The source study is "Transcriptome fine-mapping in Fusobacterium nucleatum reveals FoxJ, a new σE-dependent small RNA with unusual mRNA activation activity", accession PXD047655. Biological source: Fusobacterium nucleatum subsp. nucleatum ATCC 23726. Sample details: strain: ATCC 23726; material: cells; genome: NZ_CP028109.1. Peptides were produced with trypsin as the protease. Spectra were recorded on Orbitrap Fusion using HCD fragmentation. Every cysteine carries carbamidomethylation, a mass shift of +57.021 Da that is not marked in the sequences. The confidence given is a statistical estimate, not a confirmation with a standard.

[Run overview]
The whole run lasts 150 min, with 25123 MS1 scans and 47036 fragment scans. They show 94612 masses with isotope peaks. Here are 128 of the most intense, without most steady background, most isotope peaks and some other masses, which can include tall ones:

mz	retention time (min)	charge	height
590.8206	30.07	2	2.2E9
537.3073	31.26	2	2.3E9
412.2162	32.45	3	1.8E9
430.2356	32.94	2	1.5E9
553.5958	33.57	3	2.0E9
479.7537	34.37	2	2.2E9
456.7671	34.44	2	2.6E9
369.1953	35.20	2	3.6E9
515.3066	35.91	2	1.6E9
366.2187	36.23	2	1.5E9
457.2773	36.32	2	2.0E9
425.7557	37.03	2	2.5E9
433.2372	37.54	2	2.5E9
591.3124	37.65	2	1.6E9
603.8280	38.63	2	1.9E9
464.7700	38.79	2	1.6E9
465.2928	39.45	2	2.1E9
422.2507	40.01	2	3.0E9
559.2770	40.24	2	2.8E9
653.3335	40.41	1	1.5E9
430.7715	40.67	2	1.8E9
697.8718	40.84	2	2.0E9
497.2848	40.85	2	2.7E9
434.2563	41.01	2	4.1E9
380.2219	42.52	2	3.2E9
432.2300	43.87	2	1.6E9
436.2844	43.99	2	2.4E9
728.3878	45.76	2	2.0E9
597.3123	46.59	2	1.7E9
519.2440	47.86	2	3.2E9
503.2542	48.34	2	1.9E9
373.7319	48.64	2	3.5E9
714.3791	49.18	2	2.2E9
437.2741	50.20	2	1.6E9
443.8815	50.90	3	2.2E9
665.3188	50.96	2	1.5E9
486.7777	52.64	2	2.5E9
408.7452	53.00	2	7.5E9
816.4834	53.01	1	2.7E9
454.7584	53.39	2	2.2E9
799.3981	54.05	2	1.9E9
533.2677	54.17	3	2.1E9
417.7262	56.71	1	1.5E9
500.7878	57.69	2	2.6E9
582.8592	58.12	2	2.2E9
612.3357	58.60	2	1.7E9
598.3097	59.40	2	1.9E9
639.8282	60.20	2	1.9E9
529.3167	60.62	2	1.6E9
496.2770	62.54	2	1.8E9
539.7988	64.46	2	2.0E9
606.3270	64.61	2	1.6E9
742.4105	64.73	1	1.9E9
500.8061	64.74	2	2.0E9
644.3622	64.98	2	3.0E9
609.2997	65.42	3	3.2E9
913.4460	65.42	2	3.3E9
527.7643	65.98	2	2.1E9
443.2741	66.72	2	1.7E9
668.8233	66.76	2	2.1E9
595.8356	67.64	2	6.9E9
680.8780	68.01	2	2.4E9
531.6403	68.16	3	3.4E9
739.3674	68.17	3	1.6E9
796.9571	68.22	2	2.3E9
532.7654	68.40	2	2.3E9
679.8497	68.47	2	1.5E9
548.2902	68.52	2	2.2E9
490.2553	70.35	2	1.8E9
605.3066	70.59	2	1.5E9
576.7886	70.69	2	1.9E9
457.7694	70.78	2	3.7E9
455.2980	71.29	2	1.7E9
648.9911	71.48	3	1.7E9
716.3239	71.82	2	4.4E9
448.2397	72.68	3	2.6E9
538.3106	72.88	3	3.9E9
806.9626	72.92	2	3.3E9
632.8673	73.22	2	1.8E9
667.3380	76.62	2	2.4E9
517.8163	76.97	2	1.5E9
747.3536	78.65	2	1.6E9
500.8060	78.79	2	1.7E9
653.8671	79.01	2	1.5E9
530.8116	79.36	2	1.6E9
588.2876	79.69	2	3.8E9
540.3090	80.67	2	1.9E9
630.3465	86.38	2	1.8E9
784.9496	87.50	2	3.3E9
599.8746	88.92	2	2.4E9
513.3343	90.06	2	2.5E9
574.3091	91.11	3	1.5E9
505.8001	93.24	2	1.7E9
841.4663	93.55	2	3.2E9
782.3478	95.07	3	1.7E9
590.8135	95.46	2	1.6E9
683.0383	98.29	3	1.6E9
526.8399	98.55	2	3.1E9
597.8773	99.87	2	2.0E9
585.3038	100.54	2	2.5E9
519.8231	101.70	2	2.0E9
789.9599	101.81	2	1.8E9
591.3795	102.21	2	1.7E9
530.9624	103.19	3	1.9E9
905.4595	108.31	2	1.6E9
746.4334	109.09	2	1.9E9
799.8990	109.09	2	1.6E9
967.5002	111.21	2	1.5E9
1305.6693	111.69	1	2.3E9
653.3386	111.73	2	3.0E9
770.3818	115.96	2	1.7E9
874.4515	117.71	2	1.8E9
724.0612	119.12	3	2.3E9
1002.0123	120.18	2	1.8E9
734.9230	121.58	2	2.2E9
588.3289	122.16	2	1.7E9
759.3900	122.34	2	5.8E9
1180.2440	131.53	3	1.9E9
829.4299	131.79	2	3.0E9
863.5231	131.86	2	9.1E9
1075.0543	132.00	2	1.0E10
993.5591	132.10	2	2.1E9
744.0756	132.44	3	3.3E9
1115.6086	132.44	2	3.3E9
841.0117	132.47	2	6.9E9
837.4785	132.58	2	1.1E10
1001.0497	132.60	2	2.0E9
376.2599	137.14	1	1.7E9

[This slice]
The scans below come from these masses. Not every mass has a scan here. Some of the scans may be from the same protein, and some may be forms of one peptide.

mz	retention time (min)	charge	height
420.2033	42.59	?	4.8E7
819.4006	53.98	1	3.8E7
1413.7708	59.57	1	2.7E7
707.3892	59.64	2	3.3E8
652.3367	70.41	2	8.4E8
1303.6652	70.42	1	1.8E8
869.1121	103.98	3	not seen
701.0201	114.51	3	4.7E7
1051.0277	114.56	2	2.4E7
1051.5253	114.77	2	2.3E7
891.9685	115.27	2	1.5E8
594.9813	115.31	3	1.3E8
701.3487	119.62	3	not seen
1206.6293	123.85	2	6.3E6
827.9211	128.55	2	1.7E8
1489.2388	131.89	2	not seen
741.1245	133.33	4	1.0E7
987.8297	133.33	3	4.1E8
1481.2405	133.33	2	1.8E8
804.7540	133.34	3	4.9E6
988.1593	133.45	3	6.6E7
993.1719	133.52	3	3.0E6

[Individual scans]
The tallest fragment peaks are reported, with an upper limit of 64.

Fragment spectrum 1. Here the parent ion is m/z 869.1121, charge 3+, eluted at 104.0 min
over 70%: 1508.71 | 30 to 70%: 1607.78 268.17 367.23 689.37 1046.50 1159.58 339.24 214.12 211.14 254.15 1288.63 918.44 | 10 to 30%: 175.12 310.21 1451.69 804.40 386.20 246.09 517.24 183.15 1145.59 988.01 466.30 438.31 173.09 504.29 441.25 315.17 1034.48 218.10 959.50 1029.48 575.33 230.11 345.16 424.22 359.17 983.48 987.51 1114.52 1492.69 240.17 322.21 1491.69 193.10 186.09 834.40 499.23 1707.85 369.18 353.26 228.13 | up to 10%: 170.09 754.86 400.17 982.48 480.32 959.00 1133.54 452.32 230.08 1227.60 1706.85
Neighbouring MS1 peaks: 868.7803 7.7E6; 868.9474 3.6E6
Peptide call: ATVNM[+15.9949]VGPLVVGYEIQNDNAGSGKR
Match confidence: 90%
Other possibilities: -
From: a variant or close relative of Autotransporter beta-domain protein (HMPREF0397_1283, D5RDJ8)
Fragment ions:
* 173.09 = b2
* 175.12 = y1
* 183.15 = int PL-28
* 186.09 = int NA
* 211.14 = int PL
* 214.12 = int VN
* 230.08 = int ND
* 254.15 = b3-18
* 268.17 = int GPL
* 310.21 = int PLV
* 315.17 = int TVN
* 367.23 = int VGPL
* 369.18 = b4-17
* 386.20 = b4
* 466.30 = int PLVVG
* 504.29 = y5
* 575.33 = y6
* 689.37 = y7
* 754.86 = y14^2
* 804.40 = y8
* 918.44 = y9
* 959.00 = y18^2
* 959.50 = y18^2+i
* 987.51 = y19^2
* 988.01 = y19^2+i
* 1029.48 = y10-17
* 1046.50 = y10
* 1159.58 = y11
* 1288.63 = y12
* 1451.69 = y13
* 1491.69 = y14-17
* 1492.69 = y14-17+i
* 1508.71 = y14
* 1607.78 = y15
* 1706.85 = y16
* 1707.85 = y16+i

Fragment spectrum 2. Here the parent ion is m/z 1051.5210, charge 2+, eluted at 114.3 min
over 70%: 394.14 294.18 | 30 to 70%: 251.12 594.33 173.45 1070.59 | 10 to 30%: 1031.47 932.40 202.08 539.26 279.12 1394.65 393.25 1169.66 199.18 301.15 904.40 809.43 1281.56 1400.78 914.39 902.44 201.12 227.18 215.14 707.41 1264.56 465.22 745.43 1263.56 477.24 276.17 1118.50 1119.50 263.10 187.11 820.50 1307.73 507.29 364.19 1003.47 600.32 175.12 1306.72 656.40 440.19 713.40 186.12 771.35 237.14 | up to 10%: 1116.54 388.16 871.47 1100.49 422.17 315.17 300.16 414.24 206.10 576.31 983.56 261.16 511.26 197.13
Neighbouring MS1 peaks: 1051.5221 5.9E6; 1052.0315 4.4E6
Peptide call: MFDVSNTHVSYLISNVFK isolated at M+1
Match confidence: 99%
Other possibilities: -
From: Metallo-beta-lactamase domain protein (HMPREF0397_1186, D5RDA1)
Fragment ions:
* 187.11 = int VS
* 199.18 = int LI-28
* 201.12 = int IS
* 202.08 = int SN
* 227.18 = int LI
* 237.14 = int HV
* 251.12 = a2
* 263.10 = int FD
* 276.17 = y2-18
* 279.12 = b2
* 294.18 = y2
* 301.15 = int VSN
* 315.17 = int ISN
* 364.19 = int SYL
* 393.25 = y3
* 394.14 = b3
* 414.24 = int ISNV
* 440.19 = int SNTH
* 507.29 = y4
* 576.31 = y5-18
* 594.33 = y5
* 707.41 = y6
* 820.50 = y7
* 904.40 = a8
* 914.39 = b8-18
* 932.40 = b8
* 983.56 = y8
* 1003.47 = a9
* 1031.47 = b9
* 1070.59 = y9
* 1100.49 = b10-18
* 1118.50 = b10
* 1119.50 = b10+i
* 1169.66 = y10
* 1263.56 = b11-18
* 1264.56 = b11-18+i
* 1281.56 = b11
* 1306.72 = y11
* 1307.73 = y11+i
* 1394.65 = b12

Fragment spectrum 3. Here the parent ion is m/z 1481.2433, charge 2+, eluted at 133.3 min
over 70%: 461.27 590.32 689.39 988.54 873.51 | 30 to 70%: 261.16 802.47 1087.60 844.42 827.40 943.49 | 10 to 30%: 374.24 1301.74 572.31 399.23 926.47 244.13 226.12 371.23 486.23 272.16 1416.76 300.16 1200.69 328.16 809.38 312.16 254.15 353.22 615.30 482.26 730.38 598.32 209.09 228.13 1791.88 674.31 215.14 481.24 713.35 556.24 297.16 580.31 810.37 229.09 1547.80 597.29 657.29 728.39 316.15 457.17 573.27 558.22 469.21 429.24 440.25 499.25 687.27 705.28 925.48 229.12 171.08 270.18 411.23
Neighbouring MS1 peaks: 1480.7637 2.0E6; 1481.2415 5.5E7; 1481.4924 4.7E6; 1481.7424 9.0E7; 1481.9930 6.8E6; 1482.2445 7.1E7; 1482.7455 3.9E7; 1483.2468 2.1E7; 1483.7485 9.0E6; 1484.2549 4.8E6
Peptide call: VGLTSSANNVNLDEMDTLVDALVESLNK
Match confidence: 99%
Other possibilities: -
From: Metallo-beta-lactamase domain protein (HMPREF0397_1186, D5RDA1)
Fragment ions:
* 215.14 = int LT
* 228.13 = int NL
* 229.09 = int NN
* 229.12 = int LD
* 244.13 = y2-17
* 254.15 = int GLT-18
* 261.16 = y2
* 270.18 = b3
* 272.16 = int GLT
* 300.16 = int DAL
* 316.15 = int VES
* 328.16 = int NNV
* 353.22 = b4-18
* 371.23 = b4
* 374.24 = y3
* 399.23 = int LVDA
* 429.24 = int DTLV
* 440.25 = b5-18
* 461.27 = y4
* 572.31 = y5-18
* 590.32 = y5
* 598.32 = b7-18
* 689.39 = y6
* 713.35 = b8-17
* 730.38 = b8
* 802.47 = y7
* 827.40 = b9-17
* 844.42 = b9
* 873.51 = y8
* 925.48 = b10-18
* 926.47 = b10-17
* 943.49 = b10
* 988.54 = y9
* 1087.60 = y10
* 1200.69 = y11
* 1301.74 = y12
* 1416.76 = y13
* 1547.80 = y14
* 1791.88 = y16

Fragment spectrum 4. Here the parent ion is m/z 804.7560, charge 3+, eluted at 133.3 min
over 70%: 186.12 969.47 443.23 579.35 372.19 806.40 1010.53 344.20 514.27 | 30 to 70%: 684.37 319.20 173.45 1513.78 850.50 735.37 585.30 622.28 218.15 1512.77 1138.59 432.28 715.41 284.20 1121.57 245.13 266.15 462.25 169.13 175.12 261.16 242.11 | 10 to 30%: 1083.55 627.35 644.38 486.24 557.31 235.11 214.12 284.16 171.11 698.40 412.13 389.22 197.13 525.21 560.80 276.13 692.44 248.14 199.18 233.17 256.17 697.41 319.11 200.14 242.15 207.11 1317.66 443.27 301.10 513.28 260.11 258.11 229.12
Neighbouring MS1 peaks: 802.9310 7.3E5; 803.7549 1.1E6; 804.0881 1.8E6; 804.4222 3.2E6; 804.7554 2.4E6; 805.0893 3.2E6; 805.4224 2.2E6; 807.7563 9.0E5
Peptide call: QFLAALAMGAEGIQCGTIFLTAK isolated at M+1
Match confidence: 90%
Other possibilities: -
From: Putative enoyl-[acyl-carrier-protein] reductase II (fabI, D5RC53)
Fragment ions:
* 200.14 = y2-18
* 218.15 = y2
* 248.14 = a2
* 256.17 = int LAA
* 258.11 = int GAE
* 260.11 = int AMG
* 276.13 = b2
* 301.10 = int CGT-18
* 319.11 = int CGT
* 319.20 = y3
* 372.19 = b3-17
* 389.22 = b3
* 432.28 = y4
* 443.23 = b4-17
* 513.28 = b5-18
* 514.27 = b5-17
* 560.80 = y10-18^2
* 579.35 = y5
* 627.35 = b6-17
* 692.44 = y6
* 697.41 = b7-18
* 698.40 = b7-17
* 715.41 = b7
* 850.50 = y8
* 1010.53 = y9
* 1121.57 = y10-17
* 1138.59 = y10

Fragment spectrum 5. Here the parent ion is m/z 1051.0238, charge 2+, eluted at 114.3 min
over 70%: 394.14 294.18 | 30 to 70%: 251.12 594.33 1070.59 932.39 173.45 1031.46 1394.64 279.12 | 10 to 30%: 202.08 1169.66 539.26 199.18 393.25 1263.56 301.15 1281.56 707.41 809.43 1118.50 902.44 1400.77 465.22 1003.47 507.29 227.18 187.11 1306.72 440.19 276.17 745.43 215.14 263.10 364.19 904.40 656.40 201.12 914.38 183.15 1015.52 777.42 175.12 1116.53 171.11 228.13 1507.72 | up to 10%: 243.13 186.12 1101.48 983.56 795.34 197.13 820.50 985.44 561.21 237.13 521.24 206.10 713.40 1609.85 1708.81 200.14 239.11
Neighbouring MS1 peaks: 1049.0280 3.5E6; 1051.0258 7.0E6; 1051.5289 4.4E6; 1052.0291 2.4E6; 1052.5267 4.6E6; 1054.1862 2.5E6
Peptide call: MFDVSNTHVSYLISNVFK
Match confidence: 99%
Other possibilities: -
From: Metallo-beta-lactamase domain protein (HMPREF0397_1186, D5RDA1)
Fragment ions:
* 187.11 = int VS
* 199.18 = int LI-28
* 201.12 = int IS
* 202.08 = int SN
* 227.18 = int LI
* 237.13 = int HV
* 239.11 = int TH
* 251.12 = a2
* 263.10 = int FD
* 276.17 = y2-18
* 279.12 = b2
* 294.18 = y2
* 301.15 = int VSN
* 364.19 = int SYL
* 393.25 = y3
* 394.14 = b3
* 440.19 = int SNTH
* 507.29 = y4
* 594.33 = y5
* 707.41 = y6
* 795.34 = b7
* 820.50 = y7
* 904.40 = a8
* 914.38 = b8-18
* 932.39 = b8
* 983.56 = y8
* 1003.47 = a9
* 1031.46 = b9
* 1070.59 = y9
* 1118.50 = b10
* 1169.66 = y10
* 1263.56 = b11-18
* 1281.56 = b11
* 1306.72 = y11
* 1394.64 = b12
* 1507.72 = b13
* 1708.81 = b15

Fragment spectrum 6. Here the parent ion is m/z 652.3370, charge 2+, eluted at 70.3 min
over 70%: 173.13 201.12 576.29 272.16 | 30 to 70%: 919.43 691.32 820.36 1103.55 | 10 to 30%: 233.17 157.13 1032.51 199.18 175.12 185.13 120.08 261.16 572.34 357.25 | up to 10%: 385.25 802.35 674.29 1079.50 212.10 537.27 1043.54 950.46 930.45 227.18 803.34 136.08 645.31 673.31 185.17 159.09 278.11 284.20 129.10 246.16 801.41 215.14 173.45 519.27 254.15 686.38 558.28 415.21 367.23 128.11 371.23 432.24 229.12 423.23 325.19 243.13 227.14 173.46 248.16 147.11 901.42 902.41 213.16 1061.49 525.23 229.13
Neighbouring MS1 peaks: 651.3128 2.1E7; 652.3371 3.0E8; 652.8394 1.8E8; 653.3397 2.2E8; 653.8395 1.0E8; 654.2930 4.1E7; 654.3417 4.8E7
Peptide call: TVAIVEN[+0.9840]GSWAR
Match confidence: 99%
Other possibilities: -
From: Metallo-beta-lactamase domain protein (HMPREF0397_1186, D5RDA1)
Fragment ions:
* 157.13 = int AI-28
* 159.09 = imm(W)
* 173.13 = a2
* 175.12 = y1
* 185.13 = int AI
* 185.17 = int IV-28
* 201.12 = b2
* 213.16 = int IV
* 229.12 = int VE
* 229.13 = y2-17
* 246.16 = y2
* 254.15 = b3-18
* 272.16 = b3
* 284.20 = int VAI
* 357.25 = a4
* 367.23 = b4-18
* 385.25 = b4
* 415.21 = y3-17
* 432.24 = y3
* 519.27 = y4
* 558.28 = y5-18
* 576.29 = y5
* 673.31 = y6-18
* 674.29 = y6-17
* 691.32 = y6
* 802.35 = y7-18
* 803.34 = y7-17
* 820.36 = y7
* 901.42 = y8-18
* 902.41 = y8-17
* 919.43 = y8
* 1032.51 = y9
* 1103.55 = y10

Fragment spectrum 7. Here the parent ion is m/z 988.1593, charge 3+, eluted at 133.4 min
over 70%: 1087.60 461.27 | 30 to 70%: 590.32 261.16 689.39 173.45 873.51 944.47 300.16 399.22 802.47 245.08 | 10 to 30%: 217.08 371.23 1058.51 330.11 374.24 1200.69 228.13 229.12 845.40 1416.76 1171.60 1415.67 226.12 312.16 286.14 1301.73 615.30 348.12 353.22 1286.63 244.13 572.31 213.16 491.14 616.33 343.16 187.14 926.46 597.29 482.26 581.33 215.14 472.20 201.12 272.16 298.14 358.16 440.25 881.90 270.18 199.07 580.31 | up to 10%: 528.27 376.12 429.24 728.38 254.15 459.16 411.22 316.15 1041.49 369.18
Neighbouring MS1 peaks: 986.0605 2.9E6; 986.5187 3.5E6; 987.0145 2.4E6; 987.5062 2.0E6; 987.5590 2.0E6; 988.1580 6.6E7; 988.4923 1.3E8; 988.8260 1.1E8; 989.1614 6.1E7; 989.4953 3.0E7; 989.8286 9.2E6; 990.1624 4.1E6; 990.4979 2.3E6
Compared with scan 3, this peptide measures about 0.98 Da heavier. The peaks in common include that scan's y5, y6, y7, y8, y10, y11, y12 and y13. Shifted by that mass: scan 3's b9 to 845.40, b10 to 944.47.
Peptide call: VGLTSSANN[+0.9840]VNLDEMDTLVDALVESLNK
Match confidence: 65%
Other possibilities: VGLTSSAN[+0.9840]NVNLDEMDTLVDALVESLNK 35%
The peaks do not settle the modification site.
From: Metallo-beta-lactamase domain protein (HMPREF0397_1186, D5RDA1)
Fragment ions, taking the likeliest candidate:
* 187.14 = int LT-28
* 199.07 = int DT-18
* 201.12 = int SL
* 213.16 = int LV
* 215.14 = int LT
* 217.08 = int DT
* 228.13 = int NL
* 229.12 = int LD
* 244.13 = y2-17
* 245.08 = int DE
* 254.15 = int GLT-18
* 261.16 = y2
* 270.18 = b3
* 272.16 = int GLT
* 286.14 = int VDA
* 298.14 = int VES-18
* 300.16 = int DAL
* 316.15 = int VES
* 330.11 = int MDT-18
* 343.16 = int NLD
* 348.12 = int MDT
* 353.22 = b4-18
* 358.16 = int LDE
* 371.23 = b4
* 374.24 = y3
* 376.12 = int DEM
* 399.22 = int LVDA
* 429.24 = int DTLV
* 440.25 = b5-18
* 461.27 = y4
* 472.20 = int NLDE
* 491.14 = int DEMD
* 572.31 = y5-18
* 590.32 = y5
* 616.33 = b7
* 689.39 = y6
* 802.47 = y7
* 845.40 = b9
* 873.51 = y8
* 926.46 = b10-18
* 944.47 = b10
* 1041.49 = b11-17
* 1058.51 = b11
* 1087.60 = y10
* 1171.60 = b12
* 1200.69 = y11
* 1286.63 = b13
* 1301.73 = y12
* 1415.67 = b14
* 1416.76 = y13

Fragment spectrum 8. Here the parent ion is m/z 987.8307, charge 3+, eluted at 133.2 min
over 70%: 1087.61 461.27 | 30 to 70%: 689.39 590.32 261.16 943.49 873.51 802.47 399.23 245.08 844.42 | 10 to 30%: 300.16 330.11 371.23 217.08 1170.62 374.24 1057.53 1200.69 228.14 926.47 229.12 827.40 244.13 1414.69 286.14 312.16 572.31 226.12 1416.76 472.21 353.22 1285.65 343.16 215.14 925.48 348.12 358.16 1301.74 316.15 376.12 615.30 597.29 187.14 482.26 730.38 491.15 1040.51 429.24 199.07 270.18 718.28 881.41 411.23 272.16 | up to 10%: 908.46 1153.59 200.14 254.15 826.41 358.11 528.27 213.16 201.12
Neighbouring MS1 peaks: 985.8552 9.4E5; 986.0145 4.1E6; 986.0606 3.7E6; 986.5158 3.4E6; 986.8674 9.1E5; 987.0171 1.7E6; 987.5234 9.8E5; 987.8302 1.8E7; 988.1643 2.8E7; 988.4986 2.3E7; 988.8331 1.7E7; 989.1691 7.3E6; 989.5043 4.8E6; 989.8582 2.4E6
The same neutral mass as scan 3, at another charge and at about the same time. Recurring here: scan 3's y5, y6, y7, y8, y10, y11, y12 and y13.
Peptide call: VGLTSSANNVNLDEMDTLVDALVESLNK
Match confidence: 98%
Other possibilities: -
From: Metallo-beta-lactamase domain protein (HMPREF0397_1186, D5RDA1)
Fragment ions:
* 187.14 = int LT-28
* 199.07 = int DT-18
* 200.14 = int NL-28
* 201.12 = int SL
* 213.16 = int LV
* 215.14 = int LT
* 217.08 = int DT
* 228.14 = int NL
* 229.12 = int LD
* 244.13 = y2-17
* 245.08 = int DE
* 254.15 = int GLT-18
* 261.16 = y2
* 270.18 = b3
* 272.16 = int GLT
* 286.14 = int VDA
* 300.16 = int DAL
* 316.15 = int VES
* 330.11 = int MDT-18
* 343.16 = int NLD
* 348.12 = int MDT
* 353.22 = b4-18
* 358.11 = int DEM-18
* 358.16 = int LDE
* 371.23 = b4
* 374.24 = y3
* 376.12 = int DEM
* 399.23 = int LVDA
* 429.24 = int DTLV
* 461.27 = y4
* 472.21 = int NLDE
* 491.15 = int DEMD
* 572.31 = y5-18
* 590.32 = y5
* 689.39 = y6
* 730.38 = b8
* 802.47 = y7
* 826.41 = b9-18
* 827.40 = b9-17
* 844.42 = b9
* 873.51 = y8
* 925.48 = b10-18
* 926.47 = b10-17
* 943.49 = b10
* 1040.51 = b11-17
* 1057.53 = b11
* 1087.61 = y10
* 1153.59 = b12-17
* 1170.62 = b12
* 1200.69 = y11
* 1285.65 = b13
* 1301.74 = y12
* 1414.69 = b14
* 1416.76 = y13

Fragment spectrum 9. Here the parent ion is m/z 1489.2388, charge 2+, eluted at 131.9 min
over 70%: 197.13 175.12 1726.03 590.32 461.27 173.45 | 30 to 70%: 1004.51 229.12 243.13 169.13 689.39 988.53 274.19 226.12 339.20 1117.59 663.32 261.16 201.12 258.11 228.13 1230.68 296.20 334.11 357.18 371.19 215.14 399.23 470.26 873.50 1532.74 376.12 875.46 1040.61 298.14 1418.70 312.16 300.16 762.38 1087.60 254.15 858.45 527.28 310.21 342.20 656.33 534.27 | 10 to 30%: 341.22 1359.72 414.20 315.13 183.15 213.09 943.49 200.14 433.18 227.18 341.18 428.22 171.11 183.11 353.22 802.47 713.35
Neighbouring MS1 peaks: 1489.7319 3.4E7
Against scan 3, this peptide measures about 15.99 Da heavier. Shared peaks include scan 3's y2, y4, y5, y6, y7, y8, y9 and y10.
Peptide call: VGLTSSANNVNLDEM[+15.9949]DTLVDALVESLNK
Match confidence: 90%
Other possibilities: -
From: Metallo-beta-lactamase domain protein (HMPREF0397_1186, D5RDA1)
Fragment ions:
* 261.16 = y2
* 353.22 = b4-18
* 461.27 = y4
* 527.28 = b6-18
* 590.32 = y5
* 689.39 = y6
* 713.35 = b8-17
* 802.47 = y7
* 873.50 = y8
* 943.49 = b10
* 988.53 = y9
* 1087.60 = y10

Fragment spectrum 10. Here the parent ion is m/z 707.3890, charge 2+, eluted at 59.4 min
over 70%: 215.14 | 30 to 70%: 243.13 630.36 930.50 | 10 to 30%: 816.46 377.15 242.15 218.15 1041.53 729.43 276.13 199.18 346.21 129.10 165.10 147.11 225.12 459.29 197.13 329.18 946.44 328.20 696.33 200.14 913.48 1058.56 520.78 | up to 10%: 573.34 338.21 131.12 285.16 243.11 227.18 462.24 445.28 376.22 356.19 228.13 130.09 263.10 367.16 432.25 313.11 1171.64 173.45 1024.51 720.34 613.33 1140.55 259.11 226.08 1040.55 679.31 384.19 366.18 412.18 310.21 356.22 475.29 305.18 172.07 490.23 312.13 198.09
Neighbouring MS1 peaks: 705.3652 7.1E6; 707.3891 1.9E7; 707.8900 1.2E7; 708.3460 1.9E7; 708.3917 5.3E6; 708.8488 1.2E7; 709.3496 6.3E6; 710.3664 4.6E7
Peptide call: EIIQNSVGNLQAK
Match confidence: 99%
Other possibilities: -
From: Autotransporter beta-domain protein (HMPREF0397_1283, D5RDJ8)
Fragment ions:
* 129.10 = y1-18
* 130.09 = y1-17
* 147.11 = y1
* 172.07 = int GN
* 199.18 = int II-28
* 200.14 = y2-18
* 215.14 = a2
* 218.15 = y2
* 225.12 = b2-18
* 227.18 = int II
* 228.13 = int NL
* 242.15 = int IQ
* 243.11 = int QN
* 243.13 = b2
* 285.16 = int GNL
* 328.20 = y3-18
* 329.18 = y3-17
* 338.21 = b3-18
* 346.21 = y3
* 356.19 = int IQN
* 356.22 = b3
* 459.29 = y4
* 520.78 = y10-18^2
* 573.34 = y5
* 613.33 = y6-17
* 630.36 = y6
* 729.43 = y7
* 816.46 = y8
* 913.48 = y9-17
* 930.50 = y9
* 1040.55 = y10-18
* 1041.53 = y10-17
* 1058.56 = y10
* 1171.64 = y11
Likely interfering peptide: FQVDSNSYVATGK (2+, m/z 708.35): b2 276.13, y3 305.18, y4 376.22, y5 475.29, b4 490.23, y11 1140.55

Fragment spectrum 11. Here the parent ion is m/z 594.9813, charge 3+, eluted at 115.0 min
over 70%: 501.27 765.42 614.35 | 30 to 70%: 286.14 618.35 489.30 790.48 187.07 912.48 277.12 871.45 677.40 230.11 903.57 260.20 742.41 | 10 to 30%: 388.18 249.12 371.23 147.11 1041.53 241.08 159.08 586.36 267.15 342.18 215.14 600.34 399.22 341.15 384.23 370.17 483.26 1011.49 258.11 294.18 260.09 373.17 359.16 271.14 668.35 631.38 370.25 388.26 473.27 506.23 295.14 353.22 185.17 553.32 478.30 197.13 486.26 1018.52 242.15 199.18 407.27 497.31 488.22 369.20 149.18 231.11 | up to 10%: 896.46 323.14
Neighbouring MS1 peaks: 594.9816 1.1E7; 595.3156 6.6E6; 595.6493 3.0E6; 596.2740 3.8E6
Peptide call: KSGDLLQEFFETQIK
Match confidence: 99%
Other possibilities: -
From: Metallo-beta-lactamase domain protein (HMPREF0397_1186, D5RDA1)
Fragment ions:
* 147.11 = y1
* 230.11 = int TQ
* 242.15 = int LQ
* 249.12 = int EF-28
* 258.11 = int QE
* 260.09 = int SGD
* 260.20 = y2
* 267.15 = int FF-28
* 277.12 = int EF
* 286.14 = int GDL
* 295.14 = int FF
* 341.15 = int ETQ-18
* 359.16 = int ETQ
* 370.17 = b4-18
* 370.25 = y3-18
* 371.23 = y3-17
* 373.17 = int SGDL
* 388.18 = b4
* 388.26 = y3
* 399.22 = int GDLL
* 473.27 = a5
* 483.26 = b5-18
* 489.30 = y4
* 501.27 = b5
* 506.23 = int FETQ
* 586.36 = a6
* 600.34 = y5-18
* 614.35 = b6
* 618.35 = y5
* 742.41 = b7
* 765.42 = y6
* 871.45 = b8
* 912.48 = y7
* 1018.52 = b9
* 1041.53 = y8

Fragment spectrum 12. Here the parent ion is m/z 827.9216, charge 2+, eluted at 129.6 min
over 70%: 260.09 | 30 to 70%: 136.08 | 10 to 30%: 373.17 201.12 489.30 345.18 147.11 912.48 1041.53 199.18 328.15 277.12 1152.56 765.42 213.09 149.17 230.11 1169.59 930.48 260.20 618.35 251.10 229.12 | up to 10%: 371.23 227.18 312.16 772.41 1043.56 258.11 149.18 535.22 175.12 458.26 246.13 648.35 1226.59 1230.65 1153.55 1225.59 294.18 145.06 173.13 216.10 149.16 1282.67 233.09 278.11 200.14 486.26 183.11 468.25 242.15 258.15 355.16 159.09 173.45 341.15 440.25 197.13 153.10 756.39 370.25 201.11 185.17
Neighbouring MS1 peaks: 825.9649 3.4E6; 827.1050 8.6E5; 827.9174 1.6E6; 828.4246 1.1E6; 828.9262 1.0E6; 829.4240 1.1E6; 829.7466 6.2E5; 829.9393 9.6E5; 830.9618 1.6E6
Against scan 11, this peptide measures about 128.09 Da lighter. Recurring here: scan 11's y1, y2, y4, y5, y6, y7 and y8. Moved by the same mass: scan 11's b4 to 260.09 (b3 here), b5 to 373.17 (b4 here), b6 to 486.26 (b5 here).
Peptide call: SGDLLQEFFETQIK
Match confidence: 99%
Other possibilities: -
From: Metallo-beta-lactamase domain protein (HMPREF0397_1186, D5RDA1)
Fragment ions:
* 145.06 = b2
* 147.11 = y1
* 260.09 = b3
* 260.20 = y2
* 345.18 = a4
* 355.16 = b4-18
* 370.25 = y3-18
* 371.23 = y3-17
* 373.17 = b4
* 458.26 = a5
* 468.25 = b5-18
* 486.26 = b5
* 489.30 = y4
* 618.35 = y5
* 765.42 = y6
* 912.48 = y7
* 1041.53 = y8
* 1152.56 = y9-17
* 1169.59 = y9
* 1282.67 = y10

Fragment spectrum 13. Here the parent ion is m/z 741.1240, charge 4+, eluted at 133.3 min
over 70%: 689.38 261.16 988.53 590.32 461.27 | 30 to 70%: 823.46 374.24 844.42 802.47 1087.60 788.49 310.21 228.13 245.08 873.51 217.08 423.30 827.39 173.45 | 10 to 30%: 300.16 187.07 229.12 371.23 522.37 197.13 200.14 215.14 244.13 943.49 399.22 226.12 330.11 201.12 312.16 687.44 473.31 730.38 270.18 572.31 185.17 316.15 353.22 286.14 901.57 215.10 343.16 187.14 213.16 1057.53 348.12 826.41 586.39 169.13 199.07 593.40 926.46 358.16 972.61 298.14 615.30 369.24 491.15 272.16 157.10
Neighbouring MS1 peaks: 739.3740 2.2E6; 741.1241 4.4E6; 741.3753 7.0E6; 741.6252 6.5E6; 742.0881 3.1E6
The same neutral mass as scan 8, at another charge and at about the same time. The peaks in common include scan 8's y2, y3, y4, y5, y6, y7, y8 and y10.
Peptide call: VGLTSSANNVNLDEMDTLVDALVESLNK
Match confidence: 99%
Other possibilities: -
From: Metallo-beta-lactamase domain protein (HMPREF0397_1186, D5RDA1)
Fragment ions:
* 157.10 = b2
* 185.17 = int LV-28
* 187.07 = int DA
* 187.14 = int LT-28
* 197.13 = int LT-18
* 199.07 = int DT-18
* 200.14 = int NL-28
* 201.12 = int SL
* 213.16 = int LV
* 215.10 = int VD
* 215.14 = int LT
* 217.08 = int DT
* 228.13 = int NL
* 229.12 = int LD
* 244.13 = y2-17
* 245.08 = int DE
* 261.16 = y2
* 270.18 = b3
* 272.16 = int GLT
* 286.14 = int VDA
* 298.14 = int VES-18
* 300.16 = int DAL
* 316.15 = int VES
* 330.11 = int MDT-18
* 343.16 = int NLD
* 348.12 = int MDT
* 353.22 = b4-18
* 358.16 = int LDE
* 371.23 = b4
* 374.24 = y3
* 399.22 = int LVDA
* 461.27 = y4
* 491.15 = int DEMD
* 572.31 = y5-18
* 590.32 = y5
* 689.38 = y6
* 730.38 = b8
* 802.47 = y7
* 826.41 = b9-18
* 827.39 = b9-17
* 844.42 = b9
* 873.51 = y8
* 926.46 = b10-17
* 943.49 = b10
* 988.53 = y9
* 1057.53 = b11
* 1087.60 = y10

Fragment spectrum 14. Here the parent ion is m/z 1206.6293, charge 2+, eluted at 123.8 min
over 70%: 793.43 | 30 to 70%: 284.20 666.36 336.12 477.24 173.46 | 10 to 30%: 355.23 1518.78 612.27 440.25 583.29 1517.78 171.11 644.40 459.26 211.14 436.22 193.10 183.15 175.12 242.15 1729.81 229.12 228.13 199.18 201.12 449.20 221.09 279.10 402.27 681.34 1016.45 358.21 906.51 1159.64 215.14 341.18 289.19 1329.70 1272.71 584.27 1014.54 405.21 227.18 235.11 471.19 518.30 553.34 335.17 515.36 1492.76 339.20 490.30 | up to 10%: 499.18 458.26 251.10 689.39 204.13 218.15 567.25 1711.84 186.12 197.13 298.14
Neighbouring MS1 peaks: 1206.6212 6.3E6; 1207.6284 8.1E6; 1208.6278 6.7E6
Peptide call: GILIAYASMYGNTENAVEILAAK
Match confidence: 90%
Other possibilities: -
From: Metallo-beta-lactamase domain protein (HMPREF0397_1186, D5RDA1)
Fragment ions:
* 171.11 = b2
* 201.12 = y2-17
* 218.15 = y2
* 284.20 = b3
* 289.19 = y3
* 402.27 = y4
* 515.36 = y5
* 644.40 = y6
* 1329.70 = y13
* 1492.76 = y14

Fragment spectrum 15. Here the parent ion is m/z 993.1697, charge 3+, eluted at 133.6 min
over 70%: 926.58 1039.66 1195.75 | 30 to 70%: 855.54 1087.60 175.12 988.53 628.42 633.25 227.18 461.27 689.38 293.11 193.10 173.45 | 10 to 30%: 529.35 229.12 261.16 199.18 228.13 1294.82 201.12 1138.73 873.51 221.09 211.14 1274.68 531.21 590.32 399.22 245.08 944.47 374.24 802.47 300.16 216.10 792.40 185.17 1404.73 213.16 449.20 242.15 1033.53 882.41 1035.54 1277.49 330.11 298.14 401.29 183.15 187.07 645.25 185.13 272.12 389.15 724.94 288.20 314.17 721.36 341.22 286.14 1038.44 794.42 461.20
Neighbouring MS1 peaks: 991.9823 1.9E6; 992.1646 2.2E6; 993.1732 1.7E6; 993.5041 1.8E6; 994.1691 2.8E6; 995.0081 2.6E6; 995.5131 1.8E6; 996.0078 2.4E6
Same neutral mass as scan 9, in a different charge state, but 2 min later. Recurring here: that scan's y2, y4, y5, y6, y7, y8, y9 and y10.
Peptide call: VGLTSSANNVNLDEM[+15.9949]DTLVDALVESLNK
Match confidence: 90%
Other possibilities: -
From: Metallo-beta-lactamase domain protein (HMPREF0397_1186, D5RDA1)
Fragment ions:
* 261.16 = y2
* 374.24 = y3
* 461.27 = y4
* 590.32 = y5
* 689.38 = y6
* 802.47 = y7
* 873.51 = y8
* 988.53 = y9
* 1087.60 = y10
Likely interfering peptide: DASQENPTFDGDIYEVGVIANIVQIIR (3+, m/z 992.84): y1 175.12, b2 187.07, y2 288.20, y3 401.29, y4 529.35, b5 531.21, y5 628.42, b6 645.25, y7 855.54, y8 926.58, y9 1039.66, y10 1138.73, y11 1195.75, b12 1277.49, y12 1294.82

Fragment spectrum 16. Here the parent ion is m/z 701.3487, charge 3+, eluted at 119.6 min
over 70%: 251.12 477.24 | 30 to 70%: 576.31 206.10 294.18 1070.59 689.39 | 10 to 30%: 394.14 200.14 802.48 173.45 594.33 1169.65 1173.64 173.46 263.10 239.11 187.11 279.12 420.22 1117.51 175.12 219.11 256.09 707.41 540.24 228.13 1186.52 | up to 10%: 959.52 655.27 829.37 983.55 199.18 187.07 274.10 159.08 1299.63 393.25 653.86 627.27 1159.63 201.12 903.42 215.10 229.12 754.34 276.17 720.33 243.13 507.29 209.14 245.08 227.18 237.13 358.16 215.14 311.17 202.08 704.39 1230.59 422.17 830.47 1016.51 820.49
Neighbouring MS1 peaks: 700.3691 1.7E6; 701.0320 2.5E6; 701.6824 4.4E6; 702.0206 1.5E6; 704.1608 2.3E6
Compared with scan 5, the neutral mass is about 0.99 Da heavier. Shared peaks include scan 5's y3, y4, y5, y6, y7, y8, y9 and y10.
Peptide call: MFDVSN[+0.9840]THVSYLISNVFK
Match confidence: 85%
Other possibilities: MFDVSNTHVSYLISNVFK isolated at M+1 10%
The extra dalton could be deamidation or an isotope peak.
From: Metallo-beta-lactamase domain protein (HMPREF0397_1186, D5RDA1)
Fragment ions, taking the likeliest candidate:
* 187.11 = int VS
* 199.18 = int LI-28
* 201.12 = int IS
* 202.08 = int SN
* 209.14 = int HV-28
* 215.10 = int DV
* 227.18 = int LI
* 237.13 = int HV
* 239.11 = int TH
* 251.12 = a2
* 263.10 = int FD
* 276.17 = y2-18
* 279.12 = b2
* 294.18 = y2
* 393.25 = y3
* 394.14 = b3
* 507.29 = y4
* 576.31 = y5-18
* 594.33 = y5
* 653.86 = y11^2
* 689.39 = y6-18
* 704.39 = y12^2
* 707.41 = y6
* 802.48 = y7-18
* 820.49 = y7
* 983.55 = y8
* 1070.59 = y9
* 1169.65 = y10

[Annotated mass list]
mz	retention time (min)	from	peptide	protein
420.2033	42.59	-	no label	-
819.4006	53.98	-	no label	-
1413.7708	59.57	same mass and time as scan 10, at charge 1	EIIQNSVGNLQAK	Autotransporter beta-domain protein (D5RDJ8)
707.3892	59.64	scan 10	EIIQNSVGNLQAK	Autotransporter beta-domain protein (D5RDJ8)
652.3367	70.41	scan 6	TVAIVEN[+0.9840]GSWAR	Metallo-beta-lactamase domain protein (D5RDA1)
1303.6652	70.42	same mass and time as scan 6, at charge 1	TVAIVEN[+0.9840]GSWAR	Metallo-beta-lactamase domain protein (D5RDA1)
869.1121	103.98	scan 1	ATVNM[+15.9949]VGPLVVGYEIQNDNAGSGKR	a variant or close relative of Autotransporter beta-domain protein (D5RDJ8)
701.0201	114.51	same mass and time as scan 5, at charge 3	MFDVSNTHVSYLISNVFK	Metallo-beta-lactamase domain protein (D5RDA1)
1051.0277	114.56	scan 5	MFDVSNTHVSYLISNVFK	Metallo-beta-lactamase domain protein (D5RDA1)
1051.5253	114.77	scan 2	MFDVSNTHVSYLISNVFK isolated at M+1	Metallo-beta-lactamase domain protein (D5RDA1)
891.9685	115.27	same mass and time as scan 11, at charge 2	KSGDLLQEFFETQIK	Metallo-beta-lactamase domain protein (D5RDA1)
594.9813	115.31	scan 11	KSGDLLQEFFETQIK	Metallo-beta-lactamase domain protein (D5RDA1)
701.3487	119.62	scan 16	MFDVSN[+0.9840]THVSYLISNVFK	Metallo-beta-lactamase domain protein (D5RDA1)
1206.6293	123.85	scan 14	GILIAYASMYGNTENAVEILAAK	Metallo-beta-lactamase domain protein (D5RDA1)
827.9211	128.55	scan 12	SGDLLQEFFETQIK	Metallo-beta-lactamase domain protein (D5RDA1)
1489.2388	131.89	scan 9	VGLTSSANNVNLDEM[+15.9949]DTLVDALVESLNK	Metallo-beta-lactamase domain protein (D5RDA1)
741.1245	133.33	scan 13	VGLTSSANNVNLDEMDTLVDALVESLNK	Metallo-beta-lactamase domain protein (D5RDA1)
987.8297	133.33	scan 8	VGLTSSANNVNLDEMDTLVDALVESLNK	Metallo-beta-lactamase domain protein (D5RDA1)
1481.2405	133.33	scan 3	VGLTSSANNVNLDEMDTLVDALVESLNK	Metallo-beta-lactamase domain protein (D5RDA1)
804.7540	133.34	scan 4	QFLAALAMGAEGIQCGTIFLTAK isolated at M+1	fabI
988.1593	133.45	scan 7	VGLTSSANN[+0.9840]VNLDEMDTLVDALVESLNK (site uncertain)	Metallo-beta-lactamase domain protein (D5RDA1)
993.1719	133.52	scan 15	VGLTSSANNVNLDEM[+15.9949]DTLVDALVESLNK	Metallo-beta-lactamase domain protein (D5RDA1)

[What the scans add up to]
- Scans 1 and 10: 2 peptides of Autotransporter beta-domain protein (HMPREF0397_1283, D5RDJ8) or of its close relatives.
- Scans 2, 3, 5, 6, 7, 8, 9, 11, 12, 13, 14, 15 and 16: 6 peptides of Metallo-beta-lactamase domain protein (HMPREF0397_1186, D5RDA1). These scans cover residues 258-280, 291-308, 343-369 and 378-405 of its 405 residues.